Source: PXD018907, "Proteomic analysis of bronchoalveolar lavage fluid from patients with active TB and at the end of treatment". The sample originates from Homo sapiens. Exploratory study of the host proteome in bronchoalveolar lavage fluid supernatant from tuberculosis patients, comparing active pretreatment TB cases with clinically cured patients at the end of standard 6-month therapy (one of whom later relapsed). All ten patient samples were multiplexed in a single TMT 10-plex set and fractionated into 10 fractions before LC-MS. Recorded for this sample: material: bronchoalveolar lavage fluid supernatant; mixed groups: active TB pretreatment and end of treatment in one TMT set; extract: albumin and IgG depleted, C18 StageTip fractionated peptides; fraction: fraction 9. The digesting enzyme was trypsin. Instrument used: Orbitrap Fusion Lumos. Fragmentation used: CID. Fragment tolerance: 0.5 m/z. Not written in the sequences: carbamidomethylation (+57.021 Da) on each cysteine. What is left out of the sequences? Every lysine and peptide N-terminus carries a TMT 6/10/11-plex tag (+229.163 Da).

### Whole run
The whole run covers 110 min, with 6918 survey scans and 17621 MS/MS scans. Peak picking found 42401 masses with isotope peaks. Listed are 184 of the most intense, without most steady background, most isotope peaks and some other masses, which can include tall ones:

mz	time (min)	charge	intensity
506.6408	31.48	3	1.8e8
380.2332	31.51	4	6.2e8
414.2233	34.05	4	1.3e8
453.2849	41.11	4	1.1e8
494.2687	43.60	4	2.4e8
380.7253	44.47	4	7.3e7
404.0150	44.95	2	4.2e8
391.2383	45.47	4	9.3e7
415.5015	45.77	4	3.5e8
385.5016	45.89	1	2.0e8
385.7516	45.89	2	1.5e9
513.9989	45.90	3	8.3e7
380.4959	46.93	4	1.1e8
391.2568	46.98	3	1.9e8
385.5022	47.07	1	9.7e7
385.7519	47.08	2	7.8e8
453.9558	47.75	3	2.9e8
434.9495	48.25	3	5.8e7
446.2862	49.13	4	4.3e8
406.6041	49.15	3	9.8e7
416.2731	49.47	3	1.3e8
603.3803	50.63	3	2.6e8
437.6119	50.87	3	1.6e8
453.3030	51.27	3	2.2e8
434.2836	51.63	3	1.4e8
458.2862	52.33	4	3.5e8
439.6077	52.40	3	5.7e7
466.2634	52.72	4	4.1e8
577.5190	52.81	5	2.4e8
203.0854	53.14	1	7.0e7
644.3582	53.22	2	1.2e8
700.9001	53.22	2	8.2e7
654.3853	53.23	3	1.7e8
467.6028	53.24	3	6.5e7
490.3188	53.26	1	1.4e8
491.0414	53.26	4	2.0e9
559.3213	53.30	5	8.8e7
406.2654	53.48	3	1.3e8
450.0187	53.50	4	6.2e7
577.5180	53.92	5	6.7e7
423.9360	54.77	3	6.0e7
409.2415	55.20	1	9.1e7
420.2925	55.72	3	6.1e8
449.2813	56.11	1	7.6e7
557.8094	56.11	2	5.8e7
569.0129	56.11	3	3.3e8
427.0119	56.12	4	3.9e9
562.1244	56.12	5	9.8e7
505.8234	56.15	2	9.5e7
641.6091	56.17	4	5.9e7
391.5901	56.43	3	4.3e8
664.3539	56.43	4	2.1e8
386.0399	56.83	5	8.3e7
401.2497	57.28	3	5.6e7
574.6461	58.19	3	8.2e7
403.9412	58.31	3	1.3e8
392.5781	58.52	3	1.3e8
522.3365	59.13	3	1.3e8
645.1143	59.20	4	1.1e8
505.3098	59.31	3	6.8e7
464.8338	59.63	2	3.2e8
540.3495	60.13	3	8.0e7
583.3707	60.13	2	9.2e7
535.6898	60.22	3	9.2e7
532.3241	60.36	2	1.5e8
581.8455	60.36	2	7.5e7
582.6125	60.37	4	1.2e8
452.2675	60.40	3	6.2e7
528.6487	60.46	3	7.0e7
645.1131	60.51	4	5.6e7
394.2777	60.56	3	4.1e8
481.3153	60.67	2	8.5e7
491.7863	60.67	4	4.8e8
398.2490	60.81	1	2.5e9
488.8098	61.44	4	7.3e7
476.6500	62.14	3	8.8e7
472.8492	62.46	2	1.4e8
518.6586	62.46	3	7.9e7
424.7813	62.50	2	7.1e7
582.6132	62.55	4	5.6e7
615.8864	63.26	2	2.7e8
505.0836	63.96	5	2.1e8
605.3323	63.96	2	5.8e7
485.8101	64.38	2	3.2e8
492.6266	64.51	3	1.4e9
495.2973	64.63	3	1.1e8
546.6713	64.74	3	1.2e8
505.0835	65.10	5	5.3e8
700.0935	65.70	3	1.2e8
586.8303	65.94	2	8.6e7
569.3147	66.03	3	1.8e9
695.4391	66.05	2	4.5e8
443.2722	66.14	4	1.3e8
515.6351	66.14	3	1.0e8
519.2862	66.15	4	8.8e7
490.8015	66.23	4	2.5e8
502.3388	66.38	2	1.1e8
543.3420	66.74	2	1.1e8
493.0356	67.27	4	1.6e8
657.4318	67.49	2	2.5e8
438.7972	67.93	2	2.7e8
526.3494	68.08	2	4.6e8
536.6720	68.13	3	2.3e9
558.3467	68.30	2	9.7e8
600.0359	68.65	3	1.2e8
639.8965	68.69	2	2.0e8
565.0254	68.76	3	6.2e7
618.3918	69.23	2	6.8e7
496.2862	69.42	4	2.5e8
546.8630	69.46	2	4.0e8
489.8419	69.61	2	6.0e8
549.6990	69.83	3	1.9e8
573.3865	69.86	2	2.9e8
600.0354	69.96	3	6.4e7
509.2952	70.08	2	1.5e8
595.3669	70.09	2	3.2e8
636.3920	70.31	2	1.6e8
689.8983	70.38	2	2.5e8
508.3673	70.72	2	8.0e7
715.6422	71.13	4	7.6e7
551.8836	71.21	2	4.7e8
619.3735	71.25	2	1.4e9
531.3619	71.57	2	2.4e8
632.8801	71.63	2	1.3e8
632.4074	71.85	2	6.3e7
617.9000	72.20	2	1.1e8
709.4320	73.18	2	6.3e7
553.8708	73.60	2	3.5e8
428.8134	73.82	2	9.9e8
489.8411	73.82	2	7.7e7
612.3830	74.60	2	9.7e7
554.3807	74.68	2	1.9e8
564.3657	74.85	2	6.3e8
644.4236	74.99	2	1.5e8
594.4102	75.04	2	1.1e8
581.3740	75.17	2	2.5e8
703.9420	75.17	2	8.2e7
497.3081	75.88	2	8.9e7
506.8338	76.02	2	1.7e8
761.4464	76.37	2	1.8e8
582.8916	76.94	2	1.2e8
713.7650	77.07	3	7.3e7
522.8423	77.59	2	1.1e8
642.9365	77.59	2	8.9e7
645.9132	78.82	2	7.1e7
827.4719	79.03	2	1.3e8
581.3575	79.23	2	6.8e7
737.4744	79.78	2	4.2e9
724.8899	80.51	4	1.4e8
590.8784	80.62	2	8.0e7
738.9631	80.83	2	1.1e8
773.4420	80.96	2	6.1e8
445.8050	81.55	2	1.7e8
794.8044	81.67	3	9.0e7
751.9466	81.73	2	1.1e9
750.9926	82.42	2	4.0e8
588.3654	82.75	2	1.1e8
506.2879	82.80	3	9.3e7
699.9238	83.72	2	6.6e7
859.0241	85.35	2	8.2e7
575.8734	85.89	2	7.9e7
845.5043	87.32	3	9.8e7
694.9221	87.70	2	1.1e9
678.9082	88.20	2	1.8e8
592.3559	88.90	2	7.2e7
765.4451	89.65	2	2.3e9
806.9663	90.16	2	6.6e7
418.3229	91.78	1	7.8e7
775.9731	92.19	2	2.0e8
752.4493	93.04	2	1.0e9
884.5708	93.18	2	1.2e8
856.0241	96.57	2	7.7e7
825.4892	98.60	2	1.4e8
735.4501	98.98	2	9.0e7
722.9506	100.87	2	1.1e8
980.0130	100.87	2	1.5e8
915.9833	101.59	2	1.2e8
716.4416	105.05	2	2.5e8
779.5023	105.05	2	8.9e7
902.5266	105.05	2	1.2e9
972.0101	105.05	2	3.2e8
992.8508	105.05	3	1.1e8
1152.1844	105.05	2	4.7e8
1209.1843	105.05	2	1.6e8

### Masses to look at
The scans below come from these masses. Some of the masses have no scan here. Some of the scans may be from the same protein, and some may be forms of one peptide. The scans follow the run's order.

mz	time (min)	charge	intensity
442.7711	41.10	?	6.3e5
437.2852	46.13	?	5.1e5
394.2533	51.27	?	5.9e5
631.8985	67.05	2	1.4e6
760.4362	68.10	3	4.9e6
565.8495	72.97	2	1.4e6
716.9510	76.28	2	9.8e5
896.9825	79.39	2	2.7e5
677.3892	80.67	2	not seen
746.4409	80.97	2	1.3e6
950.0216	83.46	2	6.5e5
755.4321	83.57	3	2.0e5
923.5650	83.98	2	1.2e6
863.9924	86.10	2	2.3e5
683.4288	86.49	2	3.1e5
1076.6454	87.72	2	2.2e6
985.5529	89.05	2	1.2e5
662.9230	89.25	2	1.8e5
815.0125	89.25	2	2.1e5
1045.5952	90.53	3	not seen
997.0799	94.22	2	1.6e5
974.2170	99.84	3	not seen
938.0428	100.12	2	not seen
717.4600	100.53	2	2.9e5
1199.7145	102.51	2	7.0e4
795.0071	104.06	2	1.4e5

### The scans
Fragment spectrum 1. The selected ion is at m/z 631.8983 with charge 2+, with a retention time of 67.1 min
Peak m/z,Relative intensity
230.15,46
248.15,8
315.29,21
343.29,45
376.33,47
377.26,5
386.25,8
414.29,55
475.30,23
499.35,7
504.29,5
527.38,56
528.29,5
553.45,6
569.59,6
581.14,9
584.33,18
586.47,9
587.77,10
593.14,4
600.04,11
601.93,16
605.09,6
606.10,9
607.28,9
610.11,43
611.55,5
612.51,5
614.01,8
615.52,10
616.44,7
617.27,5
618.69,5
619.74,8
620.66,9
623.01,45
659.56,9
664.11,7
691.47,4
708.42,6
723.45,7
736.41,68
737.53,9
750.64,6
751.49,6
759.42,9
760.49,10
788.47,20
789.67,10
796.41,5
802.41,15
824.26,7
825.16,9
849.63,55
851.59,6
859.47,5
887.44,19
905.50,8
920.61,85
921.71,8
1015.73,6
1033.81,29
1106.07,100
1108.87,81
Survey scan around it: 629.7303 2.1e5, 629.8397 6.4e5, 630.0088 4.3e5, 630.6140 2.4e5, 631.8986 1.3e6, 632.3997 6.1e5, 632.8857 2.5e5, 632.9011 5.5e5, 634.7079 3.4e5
Ions assigned:
y1: 376.33
y2: 475.30
y4: 736.41
y5: 849.63
y6: 920.61
b1: 343.29
b2: 414.29
b3: 527.38
b5: 788.47
b6: 887.44
a1: 315.29
a2: 386.25
a3: 499.35
a5: 760.49
parent-18(2+): 623.01
y1 13C: 377.26
b3 13C: 528.29
y4 13C: 737.53
b5 13C: 789.67
y6 13C: 921.71
Candidate peptides:
* LALTCVK [0.95]

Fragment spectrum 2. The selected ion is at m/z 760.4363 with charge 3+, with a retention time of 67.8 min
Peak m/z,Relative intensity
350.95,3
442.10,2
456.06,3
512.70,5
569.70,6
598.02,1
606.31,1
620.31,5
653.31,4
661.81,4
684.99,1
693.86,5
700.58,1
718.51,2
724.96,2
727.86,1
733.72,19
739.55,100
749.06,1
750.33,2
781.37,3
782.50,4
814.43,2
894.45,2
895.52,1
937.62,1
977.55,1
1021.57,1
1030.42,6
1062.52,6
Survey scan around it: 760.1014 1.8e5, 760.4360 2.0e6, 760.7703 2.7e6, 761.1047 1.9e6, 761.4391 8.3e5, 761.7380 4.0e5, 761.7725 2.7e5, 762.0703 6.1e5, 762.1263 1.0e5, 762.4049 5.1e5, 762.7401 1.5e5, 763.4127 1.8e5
Ions assigned:
y5: 653.31
y6: 781.37
y7: 894.45
b2(2+): 350.95
b4(2+): 456.06
b6(2+): 569.70
y12-17(2+): 733.72
y7 13C: 895.52
Candidate peptides:
* LKPLLNTM(+15.99)IQSNYNR [0.99]

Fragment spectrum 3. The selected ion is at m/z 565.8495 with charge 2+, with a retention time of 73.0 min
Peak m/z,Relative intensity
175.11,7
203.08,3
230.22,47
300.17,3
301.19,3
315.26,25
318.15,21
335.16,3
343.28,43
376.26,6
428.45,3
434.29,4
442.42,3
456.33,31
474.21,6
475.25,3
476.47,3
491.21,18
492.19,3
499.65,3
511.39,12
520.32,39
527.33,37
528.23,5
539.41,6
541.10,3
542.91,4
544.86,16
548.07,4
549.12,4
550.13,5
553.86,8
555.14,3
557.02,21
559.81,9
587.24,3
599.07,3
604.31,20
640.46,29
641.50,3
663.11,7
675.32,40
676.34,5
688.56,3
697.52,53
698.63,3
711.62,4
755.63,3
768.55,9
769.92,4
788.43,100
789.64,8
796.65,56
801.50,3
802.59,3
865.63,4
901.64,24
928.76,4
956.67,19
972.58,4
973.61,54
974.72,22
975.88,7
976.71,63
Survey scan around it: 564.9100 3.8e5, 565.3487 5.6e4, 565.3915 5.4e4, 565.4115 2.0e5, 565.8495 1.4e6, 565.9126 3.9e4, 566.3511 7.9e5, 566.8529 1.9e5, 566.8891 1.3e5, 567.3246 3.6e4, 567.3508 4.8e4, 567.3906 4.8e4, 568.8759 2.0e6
Ions assigned:
y1: 175.11
y2: 335.16
y3: 434.29
y4: 491.21
y5: 604.31
y6: 675.32
y7: 788.43
b1: 343.28
b2: 456.33
b3: 527.33
b4: 640.46
b5: 697.52
b6: 796.65
b7: 956.67
y2-17: 318.15
y4-17: 474.21
y5-17: 587.24
a1: 315.26
a2: 428.45
a6: 768.55
parent-18(2+): 557.02
y4 13C: 492.19
b3 13C: 528.23
b4 13C: 641.50
y6 13C: 676.34
b5 13C: 698.63
Candidate peptides:
* ILALGVCR [0.99]

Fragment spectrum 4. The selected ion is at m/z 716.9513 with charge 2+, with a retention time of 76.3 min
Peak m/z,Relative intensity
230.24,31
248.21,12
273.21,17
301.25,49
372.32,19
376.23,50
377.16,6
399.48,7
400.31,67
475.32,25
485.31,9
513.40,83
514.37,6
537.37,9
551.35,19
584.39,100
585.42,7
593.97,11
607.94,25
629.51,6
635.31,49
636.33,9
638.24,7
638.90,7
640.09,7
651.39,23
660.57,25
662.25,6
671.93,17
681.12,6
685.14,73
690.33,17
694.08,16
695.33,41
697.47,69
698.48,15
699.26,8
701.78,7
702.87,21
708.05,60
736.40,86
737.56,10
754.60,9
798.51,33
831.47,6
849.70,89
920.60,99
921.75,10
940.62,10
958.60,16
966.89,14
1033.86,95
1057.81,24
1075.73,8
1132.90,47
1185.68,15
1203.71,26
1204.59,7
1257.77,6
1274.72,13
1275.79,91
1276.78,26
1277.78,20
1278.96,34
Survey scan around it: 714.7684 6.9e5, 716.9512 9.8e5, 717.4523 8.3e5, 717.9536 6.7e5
Compared with scan 1, the neutral mass is about 170.11 Da heavier. Recurring here: scan 1's y1, y2, y4, y5 and y6. Moved by the same mass: that scan's b1 to 513.40 (b3 here), b2 to 584.39 (b4 here), b3 to 697.47 (b5 here), b5 to 958.60 (b7 here), b6 to 1057.81 (b8 here).
Ions assigned:
y1: 376.23
y2: 475.32
y3: 635.31
y4: 736.40
y5: 849.70
y6: 920.60
y7: 1033.86
y8: 1132.90
b1: 301.25
b2: 400.31
b3: 513.40
b4: 584.39
b5: 697.47
b6: 798.51
b7: 958.60
b8: 1057.81
y5-18: 831.47
b7-18: 940.62
a1: 273.21
a2: 372.32
a3: 485.31
parent-18(2+): 708.05
y1 13C: 377.16
b3 13C: 514.37
b4 13C: 585.42
y3 13C: 636.33
b5 13C: 698.48
y4 13C: 737.56
y6 13C: 921.75
Candidate peptides:
* AVLALTCVK [0.99]

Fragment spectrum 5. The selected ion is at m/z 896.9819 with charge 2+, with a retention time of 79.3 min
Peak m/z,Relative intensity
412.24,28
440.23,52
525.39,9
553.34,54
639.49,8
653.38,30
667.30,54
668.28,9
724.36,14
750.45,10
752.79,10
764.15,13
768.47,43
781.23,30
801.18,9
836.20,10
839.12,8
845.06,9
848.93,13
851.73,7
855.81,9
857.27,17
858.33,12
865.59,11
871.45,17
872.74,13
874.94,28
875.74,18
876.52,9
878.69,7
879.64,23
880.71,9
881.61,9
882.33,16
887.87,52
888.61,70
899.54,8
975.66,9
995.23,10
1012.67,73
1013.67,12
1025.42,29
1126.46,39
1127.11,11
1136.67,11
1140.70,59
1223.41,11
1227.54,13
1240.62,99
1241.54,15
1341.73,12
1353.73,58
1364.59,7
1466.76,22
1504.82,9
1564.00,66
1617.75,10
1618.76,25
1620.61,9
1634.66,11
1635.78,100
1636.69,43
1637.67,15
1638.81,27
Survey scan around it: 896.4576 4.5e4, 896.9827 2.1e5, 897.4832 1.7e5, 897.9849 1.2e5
Ions assigned:
y5: 653.38
y6: 781.23
y8: 1025.42
y9: 1126.46
y10: 1240.62
y11: 1353.73
y12: 1466.76
b2: 440.23
b3: 553.34
b4: 667.30
b5: 768.47
b6: 899.54
b7: 1012.67
b8: 1140.70
b9: 1227.54
b10: 1341.73
b11: 1504.82
b12: 1618.76
b5-18: 750.45
b6-18: 881.61
b6-17: 882.33
a2: 412.24
a3: 525.39
a4: 639.49
parent-18(2+): 887.87
b4 13C: 668.28
b7 13C: 1013.67
y10 13C: 1241.54
Candidate peptides:
* PLLNTMIQSNYNR [0.99]

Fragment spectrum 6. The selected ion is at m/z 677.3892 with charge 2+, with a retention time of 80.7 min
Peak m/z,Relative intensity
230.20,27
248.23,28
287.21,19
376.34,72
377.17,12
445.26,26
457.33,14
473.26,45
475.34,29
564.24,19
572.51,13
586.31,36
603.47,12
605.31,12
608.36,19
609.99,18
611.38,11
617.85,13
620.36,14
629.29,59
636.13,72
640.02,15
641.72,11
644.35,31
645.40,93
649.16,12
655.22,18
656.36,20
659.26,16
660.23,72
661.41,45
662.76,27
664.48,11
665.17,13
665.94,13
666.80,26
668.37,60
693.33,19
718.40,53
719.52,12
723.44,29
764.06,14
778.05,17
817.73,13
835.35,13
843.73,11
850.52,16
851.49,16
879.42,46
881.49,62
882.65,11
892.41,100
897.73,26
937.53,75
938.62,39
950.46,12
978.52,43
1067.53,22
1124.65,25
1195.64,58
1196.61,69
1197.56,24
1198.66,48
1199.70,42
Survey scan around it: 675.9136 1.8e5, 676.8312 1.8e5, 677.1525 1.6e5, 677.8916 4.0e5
Ions assigned:
y1: 376.34
y2: 475.34
y4: 718.40
y5: 881.49
y6: 1067.53
b1: 287.21
b2: 473.26
b4: 693.33
b5: 879.42
b6: 978.52
y2-18: 457.33
y3-17: 644.35
a2: 445.26
a3: 608.36
a6: 950.46
parent-18(2+): 668.37
y1 13C: 377.17
y4 13C: 719.52
y5 13C: 882.65
Candidate peptides:
* GWYGWVK [0.99]

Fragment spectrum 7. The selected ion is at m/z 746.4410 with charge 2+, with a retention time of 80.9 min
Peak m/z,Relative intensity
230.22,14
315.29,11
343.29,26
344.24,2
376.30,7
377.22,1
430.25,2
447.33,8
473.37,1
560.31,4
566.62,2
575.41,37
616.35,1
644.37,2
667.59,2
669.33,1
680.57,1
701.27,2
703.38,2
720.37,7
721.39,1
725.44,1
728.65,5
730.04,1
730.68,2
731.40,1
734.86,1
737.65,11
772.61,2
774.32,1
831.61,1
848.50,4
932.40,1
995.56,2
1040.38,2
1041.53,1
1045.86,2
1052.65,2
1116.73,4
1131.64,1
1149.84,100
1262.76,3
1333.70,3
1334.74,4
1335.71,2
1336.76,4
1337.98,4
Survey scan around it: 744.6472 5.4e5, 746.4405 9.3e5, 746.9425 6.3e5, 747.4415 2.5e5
Ions assigned:
y1: 376.30
y2: 447.33
y3: 560.31
y4: 720.37
y5: 848.50
y8: 1149.84
y8(2+): 575.41
b1: 343.29
b4: 644.37
b5: 772.61
b8: 1116.73
y2-17: 430.25
y4-17: 703.38
a1: 315.29
parent-18(2+): 737.65
y1 13C: 377.22
y4 13C: 721.39
Candidate peptides:
* IPGFQCLAK [0.99]

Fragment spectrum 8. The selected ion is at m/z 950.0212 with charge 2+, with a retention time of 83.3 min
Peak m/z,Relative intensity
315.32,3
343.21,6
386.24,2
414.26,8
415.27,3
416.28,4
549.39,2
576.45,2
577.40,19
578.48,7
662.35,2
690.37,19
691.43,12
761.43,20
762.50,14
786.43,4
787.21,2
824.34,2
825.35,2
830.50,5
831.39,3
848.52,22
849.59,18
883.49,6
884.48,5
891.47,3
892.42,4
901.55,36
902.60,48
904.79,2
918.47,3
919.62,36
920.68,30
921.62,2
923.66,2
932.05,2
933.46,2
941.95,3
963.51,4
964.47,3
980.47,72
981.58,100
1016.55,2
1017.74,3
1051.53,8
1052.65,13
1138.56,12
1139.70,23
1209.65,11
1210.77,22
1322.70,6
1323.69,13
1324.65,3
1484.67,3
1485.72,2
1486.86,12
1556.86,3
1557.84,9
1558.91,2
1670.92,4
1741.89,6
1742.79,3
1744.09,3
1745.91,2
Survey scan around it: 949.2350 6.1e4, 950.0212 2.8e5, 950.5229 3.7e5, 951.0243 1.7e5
Ions assigned:
y4: 416.28
y7: 786.43
y8: 883.49
y9: 980.47
y10: 1051.53
y11: 1138.56
y12: 1209.65
y13: 1322.70
y15: 1556.86
b1: 343.21
b2: 414.26
b3: 577.40
b4: 690.37
b5: 761.43
b6: 848.52
b7: 919.62
b8: 1016.55
b10: 1210.77
b11: 1323.69
y9-17: 963.51
b6-18: 830.50
b7-18: 901.55
a1: 315.32
a2: 386.24
a3: 549.39
a7: 891.47
b2 13C: 415.27
b3 13C: 578.48
b6-18 13C: 831.39
y9-17 13C: 964.47
b11 13C: 1324.65
Candidate peptides:
* LAYLASAPPPLCPSGR [0.99]

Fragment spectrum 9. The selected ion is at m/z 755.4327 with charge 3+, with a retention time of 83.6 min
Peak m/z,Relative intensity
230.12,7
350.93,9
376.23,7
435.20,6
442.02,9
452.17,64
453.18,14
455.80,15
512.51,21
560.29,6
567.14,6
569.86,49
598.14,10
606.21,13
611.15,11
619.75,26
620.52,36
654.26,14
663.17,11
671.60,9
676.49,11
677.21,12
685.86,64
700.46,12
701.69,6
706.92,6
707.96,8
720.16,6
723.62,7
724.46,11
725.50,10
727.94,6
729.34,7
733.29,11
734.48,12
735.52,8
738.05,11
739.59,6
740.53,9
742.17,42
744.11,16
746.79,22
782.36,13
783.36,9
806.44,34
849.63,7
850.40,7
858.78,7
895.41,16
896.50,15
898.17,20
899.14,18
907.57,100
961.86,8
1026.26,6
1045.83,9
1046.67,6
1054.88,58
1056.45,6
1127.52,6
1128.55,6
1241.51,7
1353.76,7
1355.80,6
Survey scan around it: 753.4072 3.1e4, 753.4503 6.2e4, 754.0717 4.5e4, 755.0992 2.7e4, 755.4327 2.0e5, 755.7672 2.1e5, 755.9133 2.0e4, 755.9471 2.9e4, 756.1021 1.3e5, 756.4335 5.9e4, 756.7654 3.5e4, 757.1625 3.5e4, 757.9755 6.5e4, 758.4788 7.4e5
Against scan 2, this peptide measures about 15.01 Da lighter. The peaks in common include that scan's b2(2+), b4(2+) and b6(2+).
Ions assigned:
y3: 452.17
y4: 567.14
y5: 654.26
y6: 782.36
y7: 895.41
y9: 1127.52
y10: 1241.51
y12(2+): 734.48
y14(2+): 961.86
b2: 700.46
b2(2+): 350.93
b4(2+): 455.80
b5(2+): 512.51
b6(2+): 569.86
b7(2+): 619.75
b8(2+): 685.86
b9(2+): 742.17
b10(2+): 806.44
b11(2+): 849.63
b14(2+): 1045.83
y3-17: 435.20
b8-18(2+): 676.49
b12-18(2+): 898.17
y3 13C: 453.18
Candidate peptides:
* LKPLLNTMIQSN(+0.98)YNR [0.85]
* LKPLLNTMIQSNYN(+0.98)R [0.10]

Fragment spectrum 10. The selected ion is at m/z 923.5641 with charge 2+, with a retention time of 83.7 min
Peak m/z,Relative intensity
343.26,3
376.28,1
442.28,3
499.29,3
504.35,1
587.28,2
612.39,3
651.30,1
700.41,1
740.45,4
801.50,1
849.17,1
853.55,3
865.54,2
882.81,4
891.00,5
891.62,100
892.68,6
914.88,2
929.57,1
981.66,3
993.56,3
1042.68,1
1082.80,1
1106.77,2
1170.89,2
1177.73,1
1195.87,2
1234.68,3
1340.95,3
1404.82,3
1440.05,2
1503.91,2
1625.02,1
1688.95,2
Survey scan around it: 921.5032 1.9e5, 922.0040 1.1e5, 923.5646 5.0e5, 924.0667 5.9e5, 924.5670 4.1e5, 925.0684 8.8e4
Ions assigned:
y1: 376.28
y2: 504.35
y3: 651.30
y5: 865.54
y6: 993.56
y7: 1106.77
y8: 1234.68
y10: 1404.82
y11: 1503.91
b1: 343.26
b2: 442.28
b3: 499.29
b4: 612.39
b5: 740.45
b6: 853.55
b7: 981.66
b9-18: 1177.73
Candidate peptides:
* LVGIQIQTLM(+15.99)QK [0.99]

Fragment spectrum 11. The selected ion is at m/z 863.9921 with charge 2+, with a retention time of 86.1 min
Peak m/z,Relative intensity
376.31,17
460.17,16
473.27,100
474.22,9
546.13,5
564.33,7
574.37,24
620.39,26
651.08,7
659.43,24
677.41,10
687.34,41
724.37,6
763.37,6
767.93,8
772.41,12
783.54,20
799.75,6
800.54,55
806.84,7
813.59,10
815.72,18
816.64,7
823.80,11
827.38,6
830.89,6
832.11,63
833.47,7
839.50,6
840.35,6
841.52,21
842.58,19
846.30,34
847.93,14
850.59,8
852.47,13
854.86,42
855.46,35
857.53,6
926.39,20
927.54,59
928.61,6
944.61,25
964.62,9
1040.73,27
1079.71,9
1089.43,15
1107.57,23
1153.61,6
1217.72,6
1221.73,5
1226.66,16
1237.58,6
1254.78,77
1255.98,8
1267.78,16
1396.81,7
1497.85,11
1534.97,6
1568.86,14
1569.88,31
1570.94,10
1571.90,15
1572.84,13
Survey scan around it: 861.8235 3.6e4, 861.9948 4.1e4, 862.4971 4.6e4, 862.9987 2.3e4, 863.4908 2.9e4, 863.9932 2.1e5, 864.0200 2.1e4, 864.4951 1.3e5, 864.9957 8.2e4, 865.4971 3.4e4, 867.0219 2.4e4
Ions assigned:
y1: 376.31
y2: 473.27
y3: 620.39
y4: 783.54
y6: 927.54
y7: 1040.73
y8: 1153.61
y9: 1267.78
y10: 1396.81
b2: 460.17
b3: 574.37
b4: 687.34
b5: 800.54
b6: 857.53
b7: 944.61
b8: 1107.57
b9: 1254.78
y5-18: 852.47
b6-18: 839.50
b9-17: 1237.58
a4: 659.43
a9: 1226.66
parent-18(2+): 854.86
y2 13C: 474.22
y6 13C: 928.61
b9 13C: 1255.98
Candidate peptides:
* TENLLGSYFPK [0.99]

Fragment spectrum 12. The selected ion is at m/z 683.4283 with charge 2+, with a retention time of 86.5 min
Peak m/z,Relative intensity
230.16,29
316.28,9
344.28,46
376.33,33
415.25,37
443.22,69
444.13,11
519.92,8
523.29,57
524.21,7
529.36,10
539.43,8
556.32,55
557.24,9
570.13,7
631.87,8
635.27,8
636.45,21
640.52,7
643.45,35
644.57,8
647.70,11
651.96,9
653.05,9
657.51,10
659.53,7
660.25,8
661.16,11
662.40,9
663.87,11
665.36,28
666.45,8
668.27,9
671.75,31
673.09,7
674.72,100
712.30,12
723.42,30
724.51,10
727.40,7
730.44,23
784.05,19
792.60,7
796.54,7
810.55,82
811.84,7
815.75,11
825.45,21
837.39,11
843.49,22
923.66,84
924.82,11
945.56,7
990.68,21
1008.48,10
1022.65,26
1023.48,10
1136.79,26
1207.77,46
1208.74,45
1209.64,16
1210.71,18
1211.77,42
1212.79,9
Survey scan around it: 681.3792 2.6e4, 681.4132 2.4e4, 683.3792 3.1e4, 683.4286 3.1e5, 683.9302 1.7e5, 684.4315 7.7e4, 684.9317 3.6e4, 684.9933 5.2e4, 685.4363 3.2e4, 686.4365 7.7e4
Ions assigned:
y1: 376.33
y2: 523.29
y3: 636.45
y4: 723.42
y5: 810.55
y6: 923.66
y7: 1022.65
b1: 344.28
b2: 443.22
b3: 556.32
b4: 643.45
b5: 730.44
b6: 843.49
b7: 990.68
y5-18: 792.60
b3-17: 539.43
b6-18: 825.45
a1: 316.28
a2: 415.25
parent-18(2+): 674.72
b2 13C: 444.13
y2 13C: 524.21
b3 13C: 557.24
b4 13C: 644.57
y4 13C: 724.51
y6 13C: 924.82
y7 13C: 1023.48
Candidate peptides:
* NVLSSIFK [0.99]

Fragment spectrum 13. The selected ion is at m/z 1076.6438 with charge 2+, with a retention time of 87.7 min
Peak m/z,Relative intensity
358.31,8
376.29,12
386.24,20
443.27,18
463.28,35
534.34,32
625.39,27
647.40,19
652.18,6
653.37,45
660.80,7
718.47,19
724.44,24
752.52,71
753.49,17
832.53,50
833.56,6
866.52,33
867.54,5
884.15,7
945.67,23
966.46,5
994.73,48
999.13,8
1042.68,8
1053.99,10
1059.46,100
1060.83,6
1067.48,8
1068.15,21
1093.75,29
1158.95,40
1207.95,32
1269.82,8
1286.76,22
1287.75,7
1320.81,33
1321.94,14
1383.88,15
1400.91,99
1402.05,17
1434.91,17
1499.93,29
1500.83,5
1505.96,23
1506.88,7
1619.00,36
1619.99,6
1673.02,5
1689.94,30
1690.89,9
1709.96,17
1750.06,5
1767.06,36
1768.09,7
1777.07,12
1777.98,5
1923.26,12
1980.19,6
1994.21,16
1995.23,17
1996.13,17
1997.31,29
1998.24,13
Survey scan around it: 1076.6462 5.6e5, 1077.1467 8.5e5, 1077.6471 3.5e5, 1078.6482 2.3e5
Ions assigned:
y1: 376.29
y2: 463.28
y3: 534.34
y4: 647.40
y5: 718.47
y6: 832.53
y7: 945.67
y8: 1059.46
y9: 1158.95
y10: 1286.76
y11: 1400.91
y12: 1499.93
y14: 1709.96
y15: 1767.06
y15(2+): 884.15
b2: 386.24
b3: 443.27
b5: 653.37
b6: 752.52
b7: 866.52
b8: 994.73
b9: 1093.75
b10: 1207.95
b11: 1320.81
b12: 1434.91
b13: 1505.96
b14: 1619.00
b15: 1689.94
b16: 1777.07
y8-17: 1042.68
y10-17: 1269.82
y11-17: 1383.88
y15-17: 1750.06
b15-17: 1673.02
a5: 625.39
a6: 724.44
a2 or y1-18: 358.31
parent-18(2+): 1067.48
b6 13C: 753.49
y6 13C: 833.56
b7 13C: 867.54
y10 13C: 1287.75
b11 13C: 1321.94
y11 13C: 1402.05
y12 13C: 1500.83
b13 13C: 1506.88
b14 13C: 1619.99
b15 13C: 1690.89
y15 13C: 1768.09
b16 13C: 1777.98
Candidate peptides:
* GVGPLVNQVNINALASK [0.99]

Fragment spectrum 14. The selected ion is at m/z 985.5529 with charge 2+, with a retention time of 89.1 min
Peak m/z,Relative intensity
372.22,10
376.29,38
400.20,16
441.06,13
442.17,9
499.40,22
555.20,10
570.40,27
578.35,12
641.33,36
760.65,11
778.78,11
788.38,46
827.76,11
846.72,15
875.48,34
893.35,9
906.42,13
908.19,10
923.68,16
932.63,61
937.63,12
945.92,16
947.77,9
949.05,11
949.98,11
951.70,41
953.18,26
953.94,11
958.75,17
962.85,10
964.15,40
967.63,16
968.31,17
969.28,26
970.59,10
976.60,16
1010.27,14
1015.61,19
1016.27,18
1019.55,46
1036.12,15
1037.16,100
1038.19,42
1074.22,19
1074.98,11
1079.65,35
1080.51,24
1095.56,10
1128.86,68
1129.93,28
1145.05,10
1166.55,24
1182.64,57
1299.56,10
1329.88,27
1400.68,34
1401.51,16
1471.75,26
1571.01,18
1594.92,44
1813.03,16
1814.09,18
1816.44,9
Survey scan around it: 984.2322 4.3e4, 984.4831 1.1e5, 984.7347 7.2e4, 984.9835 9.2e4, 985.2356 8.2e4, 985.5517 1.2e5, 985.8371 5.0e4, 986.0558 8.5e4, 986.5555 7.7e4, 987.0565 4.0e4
Ions assigned:
y1: 376.29
y3: 578.35
y6: 875.48
y7: 932.63
y8: 1019.55
y9: 1182.64
y10: 1329.88
y11: 1400.68
y12: 1471.75
y13: 1571.01
b2: 400.20
b3: 499.40
b4: 570.40
b5: 641.33
b6: 788.38
b7: 951.70
b9: 1095.56
b14: 1594.92
a2: 372.22
a6 or y5-18: 760.65
parent-18(2+): 976.60
y11 13C: 1401.51
Candidate peptides:
* GIVAAFYSGPSLSDK [0.99]

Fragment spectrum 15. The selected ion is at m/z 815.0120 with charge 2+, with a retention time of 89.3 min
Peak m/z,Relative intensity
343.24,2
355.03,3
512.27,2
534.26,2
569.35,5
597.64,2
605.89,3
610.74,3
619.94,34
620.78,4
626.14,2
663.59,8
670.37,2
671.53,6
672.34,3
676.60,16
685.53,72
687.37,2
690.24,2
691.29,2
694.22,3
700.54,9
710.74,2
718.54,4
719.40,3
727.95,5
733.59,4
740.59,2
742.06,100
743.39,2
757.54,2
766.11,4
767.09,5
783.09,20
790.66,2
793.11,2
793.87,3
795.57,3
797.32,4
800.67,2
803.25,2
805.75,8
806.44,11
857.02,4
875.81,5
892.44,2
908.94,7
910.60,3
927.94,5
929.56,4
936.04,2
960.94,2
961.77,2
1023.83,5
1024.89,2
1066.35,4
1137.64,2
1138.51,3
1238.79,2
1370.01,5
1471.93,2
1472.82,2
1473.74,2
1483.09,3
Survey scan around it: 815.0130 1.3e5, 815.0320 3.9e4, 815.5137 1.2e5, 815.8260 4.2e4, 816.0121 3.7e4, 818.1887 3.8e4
Compared with scan 9, the neutral mass is about 635.27 Da lighter. Shared peaks include scan 9's b2, b7(2+), b8(2+) and b9(2+).
Ions assigned:
y8: 929.56
b1: 343.24
b2: 700.54
b4: 910.60
b5: 1023.83
b7: 1238.79
b7(2+): 619.94
b8: 1370.01
b8(2+): 685.53
b9: 1483.09
b9(2+): 742.06
b8-18(2+): 676.60
parent-18(2+): 805.75
b5 13C: 1024.89
Candidate peptides:
* LKPLLNTMIQ [0.99]

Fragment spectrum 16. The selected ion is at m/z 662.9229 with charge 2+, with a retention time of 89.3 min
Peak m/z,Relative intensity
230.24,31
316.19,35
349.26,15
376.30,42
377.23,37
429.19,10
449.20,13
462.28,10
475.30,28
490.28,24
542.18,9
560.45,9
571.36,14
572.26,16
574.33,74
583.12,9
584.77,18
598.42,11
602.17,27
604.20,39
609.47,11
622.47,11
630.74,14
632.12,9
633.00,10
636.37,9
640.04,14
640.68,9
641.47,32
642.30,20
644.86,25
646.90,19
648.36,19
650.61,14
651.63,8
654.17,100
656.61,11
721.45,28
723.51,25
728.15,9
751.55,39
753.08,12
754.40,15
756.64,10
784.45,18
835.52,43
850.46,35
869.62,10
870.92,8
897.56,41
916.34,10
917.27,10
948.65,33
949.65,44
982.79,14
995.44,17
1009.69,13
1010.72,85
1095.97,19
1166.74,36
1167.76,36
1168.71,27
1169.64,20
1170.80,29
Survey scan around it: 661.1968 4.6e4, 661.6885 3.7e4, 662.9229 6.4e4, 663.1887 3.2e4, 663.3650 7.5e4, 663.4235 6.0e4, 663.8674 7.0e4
Ions assigned:
y1: 376.30
y2: 475.30
y3: 574.33
y4: 721.45
y5: 835.52
y6: 948.65
b2: 490.28
b3: 604.20
b4: 751.55
b5: 850.46
b6: 949.65
a1: 349.26
a2: 462.28
parent-18(2+): 654.17
Candidate peptides:
* FINFVVK [0.99]

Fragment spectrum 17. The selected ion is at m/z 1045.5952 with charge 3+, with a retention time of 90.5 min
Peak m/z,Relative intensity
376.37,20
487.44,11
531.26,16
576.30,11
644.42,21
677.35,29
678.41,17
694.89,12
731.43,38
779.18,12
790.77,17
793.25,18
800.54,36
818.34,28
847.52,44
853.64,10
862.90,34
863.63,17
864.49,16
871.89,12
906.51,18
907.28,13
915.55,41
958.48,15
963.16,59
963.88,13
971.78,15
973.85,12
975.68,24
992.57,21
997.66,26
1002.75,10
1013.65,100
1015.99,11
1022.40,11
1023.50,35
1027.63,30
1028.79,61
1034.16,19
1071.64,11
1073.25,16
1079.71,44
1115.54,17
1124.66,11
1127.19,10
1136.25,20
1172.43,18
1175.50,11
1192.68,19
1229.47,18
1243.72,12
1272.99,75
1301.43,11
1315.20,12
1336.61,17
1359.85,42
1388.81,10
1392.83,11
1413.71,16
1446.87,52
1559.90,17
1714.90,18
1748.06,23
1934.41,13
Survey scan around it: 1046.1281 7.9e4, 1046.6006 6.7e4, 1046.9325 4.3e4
Ions assigned:
y1: 376.37
y3: 576.30
y13(2+): 992.57
b9(2+): 644.42
b14(2+): 1023.50
b15(3+): 731.43
b18(3+): 853.64
b19(2+): 1336.61
y7-18: 1071.64
b10(2+) or y10(2+): 694.89
y10 or b10: 1388.81
Candidate peptides:
* VFELMTSLHTKLEGFHTQISK at M+1 [0.35]
* other [0.65]

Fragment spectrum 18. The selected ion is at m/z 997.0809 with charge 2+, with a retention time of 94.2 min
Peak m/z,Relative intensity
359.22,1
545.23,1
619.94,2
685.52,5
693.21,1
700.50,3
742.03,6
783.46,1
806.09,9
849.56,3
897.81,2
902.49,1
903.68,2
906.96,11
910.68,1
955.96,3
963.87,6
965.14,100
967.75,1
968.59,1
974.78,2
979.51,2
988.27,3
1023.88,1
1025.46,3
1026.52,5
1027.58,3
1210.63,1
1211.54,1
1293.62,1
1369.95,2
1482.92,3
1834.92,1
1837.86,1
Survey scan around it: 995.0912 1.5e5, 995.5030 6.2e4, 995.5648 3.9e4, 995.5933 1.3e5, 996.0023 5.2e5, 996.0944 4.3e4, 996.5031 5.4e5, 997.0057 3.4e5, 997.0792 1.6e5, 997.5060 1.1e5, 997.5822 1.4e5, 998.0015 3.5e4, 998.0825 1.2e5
Compared with scan 15, the neutral mass is about 364.14 Da heavier. Recurring here: scan 15's b2, b4, b8, b8(2+), b9 and b9(2+).
Ions assigned:
b2: 700.50
b4: 910.68
b8: 1369.95
b8(2+): 685.52
b9: 1482.92
b9(2+): 742.03
b10(2+): 806.09
b11(2+): 849.56
b12(2+): 906.96
parent-18(2+): 988.27
Candidate peptides:
* LKPLLNTMIQSNY [0.99]

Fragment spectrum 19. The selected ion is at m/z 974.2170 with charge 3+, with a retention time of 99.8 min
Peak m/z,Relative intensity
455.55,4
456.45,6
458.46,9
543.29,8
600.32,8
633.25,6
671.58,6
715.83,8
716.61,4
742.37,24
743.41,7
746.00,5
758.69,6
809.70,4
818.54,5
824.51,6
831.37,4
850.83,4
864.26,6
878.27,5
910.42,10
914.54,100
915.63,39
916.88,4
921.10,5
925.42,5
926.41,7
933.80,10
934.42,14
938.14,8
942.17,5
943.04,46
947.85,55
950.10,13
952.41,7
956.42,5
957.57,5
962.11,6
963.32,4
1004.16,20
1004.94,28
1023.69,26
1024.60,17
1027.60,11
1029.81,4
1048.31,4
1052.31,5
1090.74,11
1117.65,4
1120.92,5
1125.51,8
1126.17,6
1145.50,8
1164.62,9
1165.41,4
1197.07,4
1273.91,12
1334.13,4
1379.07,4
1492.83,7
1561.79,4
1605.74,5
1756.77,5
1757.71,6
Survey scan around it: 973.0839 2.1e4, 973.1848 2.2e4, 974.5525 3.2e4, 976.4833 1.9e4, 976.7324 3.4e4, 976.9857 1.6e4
Ions assigned:
y7: 914.54
y8: 1027.60
y9: 1164.62
y11(2+): 746.00
y18(2+): 1125.51
b4: 600.32
b6: 742.37
b8: 910.42
b9: 1023.69
b12(2+): 715.83
b14: 1756.77
b15(2+): 947.85
b16(2+): 1004.16
y12-18(2+): 818.54
b6 13C: 743.41
y7 13C: 915.63
b9 13C: 1024.60
b14 13C: 1757.71
Candidate peptides:
* EVAAAAPALPFYYYHIPALTGVK [0.99]

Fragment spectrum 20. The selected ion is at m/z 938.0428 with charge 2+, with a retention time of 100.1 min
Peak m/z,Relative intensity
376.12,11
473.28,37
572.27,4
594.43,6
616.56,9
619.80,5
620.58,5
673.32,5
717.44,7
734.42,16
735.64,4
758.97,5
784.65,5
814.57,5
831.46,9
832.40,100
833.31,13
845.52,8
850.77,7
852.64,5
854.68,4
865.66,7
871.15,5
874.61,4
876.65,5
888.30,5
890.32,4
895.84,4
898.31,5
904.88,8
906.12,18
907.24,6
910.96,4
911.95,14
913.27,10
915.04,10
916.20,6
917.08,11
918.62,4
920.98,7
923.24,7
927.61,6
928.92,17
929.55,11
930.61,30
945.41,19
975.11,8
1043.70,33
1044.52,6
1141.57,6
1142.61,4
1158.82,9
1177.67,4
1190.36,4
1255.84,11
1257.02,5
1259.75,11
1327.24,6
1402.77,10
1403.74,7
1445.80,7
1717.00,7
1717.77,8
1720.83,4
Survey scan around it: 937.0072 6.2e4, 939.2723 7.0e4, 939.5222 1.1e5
Ions assigned:
y1: 376.12
y2: 473.28
y3: 620.58
y4: 734.42
y6: 930.61
y7: 1043.70
y8: 1158.82
y9: 1259.75
y10: 1445.80
b3: 616.56
b5: 832.40
b6: 945.41
b9: 1255.84
b10: 1402.77
b5-18: 814.57
b6-18: 927.61
parent-18(2+): 928.92
b5 13C: 833.31
y7 13C: 1044.52
b9 13C: 1257.02
b10 13C: 1403.74
Candidate peptides:
* SLWTDIPVNFPK [0.99]

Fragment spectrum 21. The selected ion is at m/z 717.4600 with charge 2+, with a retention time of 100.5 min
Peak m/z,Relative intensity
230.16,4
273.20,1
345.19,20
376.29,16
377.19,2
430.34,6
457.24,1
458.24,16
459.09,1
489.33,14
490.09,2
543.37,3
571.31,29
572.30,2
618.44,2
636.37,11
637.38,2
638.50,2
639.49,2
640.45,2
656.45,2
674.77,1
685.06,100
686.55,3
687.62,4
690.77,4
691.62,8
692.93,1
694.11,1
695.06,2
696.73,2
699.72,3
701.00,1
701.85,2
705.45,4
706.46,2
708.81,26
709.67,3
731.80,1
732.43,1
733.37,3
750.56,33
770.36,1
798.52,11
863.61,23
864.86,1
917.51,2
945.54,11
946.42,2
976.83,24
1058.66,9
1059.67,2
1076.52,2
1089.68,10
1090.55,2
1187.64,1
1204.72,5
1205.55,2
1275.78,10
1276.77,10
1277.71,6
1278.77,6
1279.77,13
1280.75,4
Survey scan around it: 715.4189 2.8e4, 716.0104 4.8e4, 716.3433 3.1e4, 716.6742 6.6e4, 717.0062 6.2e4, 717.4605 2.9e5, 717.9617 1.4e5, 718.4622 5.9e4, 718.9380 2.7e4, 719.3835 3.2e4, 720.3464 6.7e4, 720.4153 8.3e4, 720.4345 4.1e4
Ions assigned:
y1: 376.29
y2: 489.33
y3: 636.37
y4: 750.56
y5: 863.61
y7: 1089.68
b1: 345.19
b2: 458.24
b3: 571.31
b5: 798.52
b6: 945.54
b7: 1058.66
y4-17: 733.37
a2: 430.34
a3: 543.37
a4: 656.45
a6: 917.51
y1 13C: 377.19
b2 13C: 459.09
b3 13C: 572.30
y3 13C: 637.38
b6 13C: 946.42
b7 13C: 1059.67
y7 13C: 1090.55
Candidate peptides:
* DILINFLK [0.99]

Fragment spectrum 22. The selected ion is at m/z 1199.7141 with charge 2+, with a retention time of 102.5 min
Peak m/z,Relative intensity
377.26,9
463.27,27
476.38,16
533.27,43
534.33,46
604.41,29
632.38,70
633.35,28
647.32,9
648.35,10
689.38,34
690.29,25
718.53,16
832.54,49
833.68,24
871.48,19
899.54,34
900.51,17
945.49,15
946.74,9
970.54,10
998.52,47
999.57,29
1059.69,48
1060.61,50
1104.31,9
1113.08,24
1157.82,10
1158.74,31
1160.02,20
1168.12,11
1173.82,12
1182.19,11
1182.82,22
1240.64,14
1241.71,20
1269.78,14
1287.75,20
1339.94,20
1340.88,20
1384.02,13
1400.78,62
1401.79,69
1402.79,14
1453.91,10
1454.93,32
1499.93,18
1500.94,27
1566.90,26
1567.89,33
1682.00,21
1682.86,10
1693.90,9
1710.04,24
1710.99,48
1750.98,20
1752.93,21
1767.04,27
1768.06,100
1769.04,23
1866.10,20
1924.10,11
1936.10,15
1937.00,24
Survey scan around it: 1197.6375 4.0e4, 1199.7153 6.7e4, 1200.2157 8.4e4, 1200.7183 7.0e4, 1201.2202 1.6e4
Compared with scan 13, this peptide measures about 246.14 Da heavier. The peaks in common include that scan's y6, y7, y8, y9, y11, y12, y14 and y15. Moved by the same mass: that scan's b2 to 632.38 (b4 here), b3 to 689.38 (b5 here), b5 to 899.54 (b7 here), b6 to 998.52 (b8 here), b8 to 1240.64 (b10 here).
Ions assigned:
y2: 463.27
y3: 534.33
y4: 647.32
y5: 718.53
y6: 832.54
y7: 945.49
y8: 1059.69
y9: 1158.74
y11: 1400.78
y12: 1499.93
y14: 1710.04
y15: 1767.04
y16: 1866.10
b2: 476.38
b3: 533.27
b4: 632.38
b5: 689.38
b7: 899.54
b8: 998.52
b10: 1240.64
b12: 1453.91
b13: 1566.90
b17: 1936.10
y10-17: 1269.78
a4: 604.41
a7: 871.48
a8: 970.54
b4 13C: 633.35
y6 13C: 833.68
b7 13C: 900.51
b8 13C: 999.57
Candidate peptides:
* VFGVGPLVNQVNINALASK [0.99]

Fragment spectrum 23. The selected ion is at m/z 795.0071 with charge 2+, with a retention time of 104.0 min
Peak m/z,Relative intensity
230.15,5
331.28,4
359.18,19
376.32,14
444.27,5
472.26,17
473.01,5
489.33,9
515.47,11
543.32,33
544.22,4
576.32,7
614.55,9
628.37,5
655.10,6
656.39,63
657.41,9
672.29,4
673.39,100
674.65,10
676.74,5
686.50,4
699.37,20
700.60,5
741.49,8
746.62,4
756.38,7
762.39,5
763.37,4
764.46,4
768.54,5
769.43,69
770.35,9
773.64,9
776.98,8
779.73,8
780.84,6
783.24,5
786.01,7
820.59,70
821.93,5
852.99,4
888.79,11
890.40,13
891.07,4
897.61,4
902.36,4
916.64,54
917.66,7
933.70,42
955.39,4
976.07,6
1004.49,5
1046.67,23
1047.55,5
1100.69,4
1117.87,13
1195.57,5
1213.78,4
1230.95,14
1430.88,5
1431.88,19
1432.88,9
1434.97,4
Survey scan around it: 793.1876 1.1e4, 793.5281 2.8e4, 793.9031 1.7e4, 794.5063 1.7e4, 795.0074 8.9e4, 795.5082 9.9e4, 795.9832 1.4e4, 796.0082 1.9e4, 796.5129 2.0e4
Ions assigned:
y1: 376.32
y2: 489.33
y3: 576.32
y4: 673.39
y5: 820.59
y6: 933.70
y7: 1046.67
y8: 1117.87
y9: 1230.95
b1: 359.18
b2: 472.26
b3: 543.32
b4: 656.39
b5: 769.43
b6: 916.64
b9-18: 1195.57
a1: 331.28
a2: 444.27
a3: 515.47
a4: 628.37
a5: 741.49
parent-18(2+): 786.01
b3 13C: 544.22
b4 13C: 657.41
b5 13C: 770.35
b6 13C: 917.66
y7 13C: 1047.55
Candidate peptides:
* ELALLFPSLK [0.99]

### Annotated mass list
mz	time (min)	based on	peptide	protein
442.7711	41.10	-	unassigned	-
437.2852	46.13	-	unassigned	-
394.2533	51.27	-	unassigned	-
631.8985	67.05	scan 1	LALTCVK	TCN1
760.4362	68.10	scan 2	LKPLLNTM(+15.99)IQSNYNR	TCN1
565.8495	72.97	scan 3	ILALGVCR	TCN1
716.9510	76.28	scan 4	AVLALTCVK	TCN1
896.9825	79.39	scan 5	PLLNTMIQSNYNR	TCN1
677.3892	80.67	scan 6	GWYGWVK	RBBP9
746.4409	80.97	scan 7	IPGFQCLAK	RBBP9
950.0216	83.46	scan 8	LAYLASAPPPLCPSGR	PLD3
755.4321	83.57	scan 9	LKPLLNTMIQSN(+0.98)YNR (site uncertain)	TCN1
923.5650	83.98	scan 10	LVGIQIQTLM(+15.99)QK	TCN1
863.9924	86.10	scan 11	TENLLGSYFPK	PSME1
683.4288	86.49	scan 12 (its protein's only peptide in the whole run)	NVLSSIFK	RNASEL (rests on one peptide)
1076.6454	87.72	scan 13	GVGPLVNQVNINALASK	CFB
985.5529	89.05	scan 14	GIVAAFYSGPSLSDK	GPLD1
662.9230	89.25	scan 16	FINFVVK	NPL
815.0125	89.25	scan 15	LKPLLNTMIQ	TCN1
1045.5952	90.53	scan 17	VFELMTSLHTKLEGFHTQISK at M+1 (only a guess)	PSME1, if the peptide is right
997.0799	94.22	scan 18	LKPLLNTMIQSNY	TCN1
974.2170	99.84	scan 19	EVAAAAPALPFYYYHIPALTGVK	NPL
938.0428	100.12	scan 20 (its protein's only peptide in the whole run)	SLWTDIPVNFPK	GALC (rests on one peptide)
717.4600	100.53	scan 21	DILINFLK	NPL
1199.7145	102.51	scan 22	VFGVGPLVNQVNINALASK	CFB
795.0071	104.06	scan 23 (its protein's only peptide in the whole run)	ELALLFPSLK	NME9 (rests on one peptide)

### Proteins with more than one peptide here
- Scans 1, 2, 3, 4, 5, 9, 10, 15 and 18: 8 peptides of Transcobalamin-1 (TCN1, P20061). These scans cover residues 36-50, 63-74, 99-106 and 191-199 of its 433 residues.
- Scans 6 and 7: 2 peptides of Serine hydrolase RBBP9 (RBBP9, O75884). These scans cover residues 22-28 and 34-42 of its 186 residues.
- Scans 13 and 22: 2 peptides of Complement factor B (CFB, P00751). These scans cover residues 427-445 of its 764 residues.
- Scans 16, 19 and 21: 3 peptides of N-acetylneuraminate lyase (NPL, Q9BXD5). These scans cover residues 122-152 and 252-258 of its 320 residues.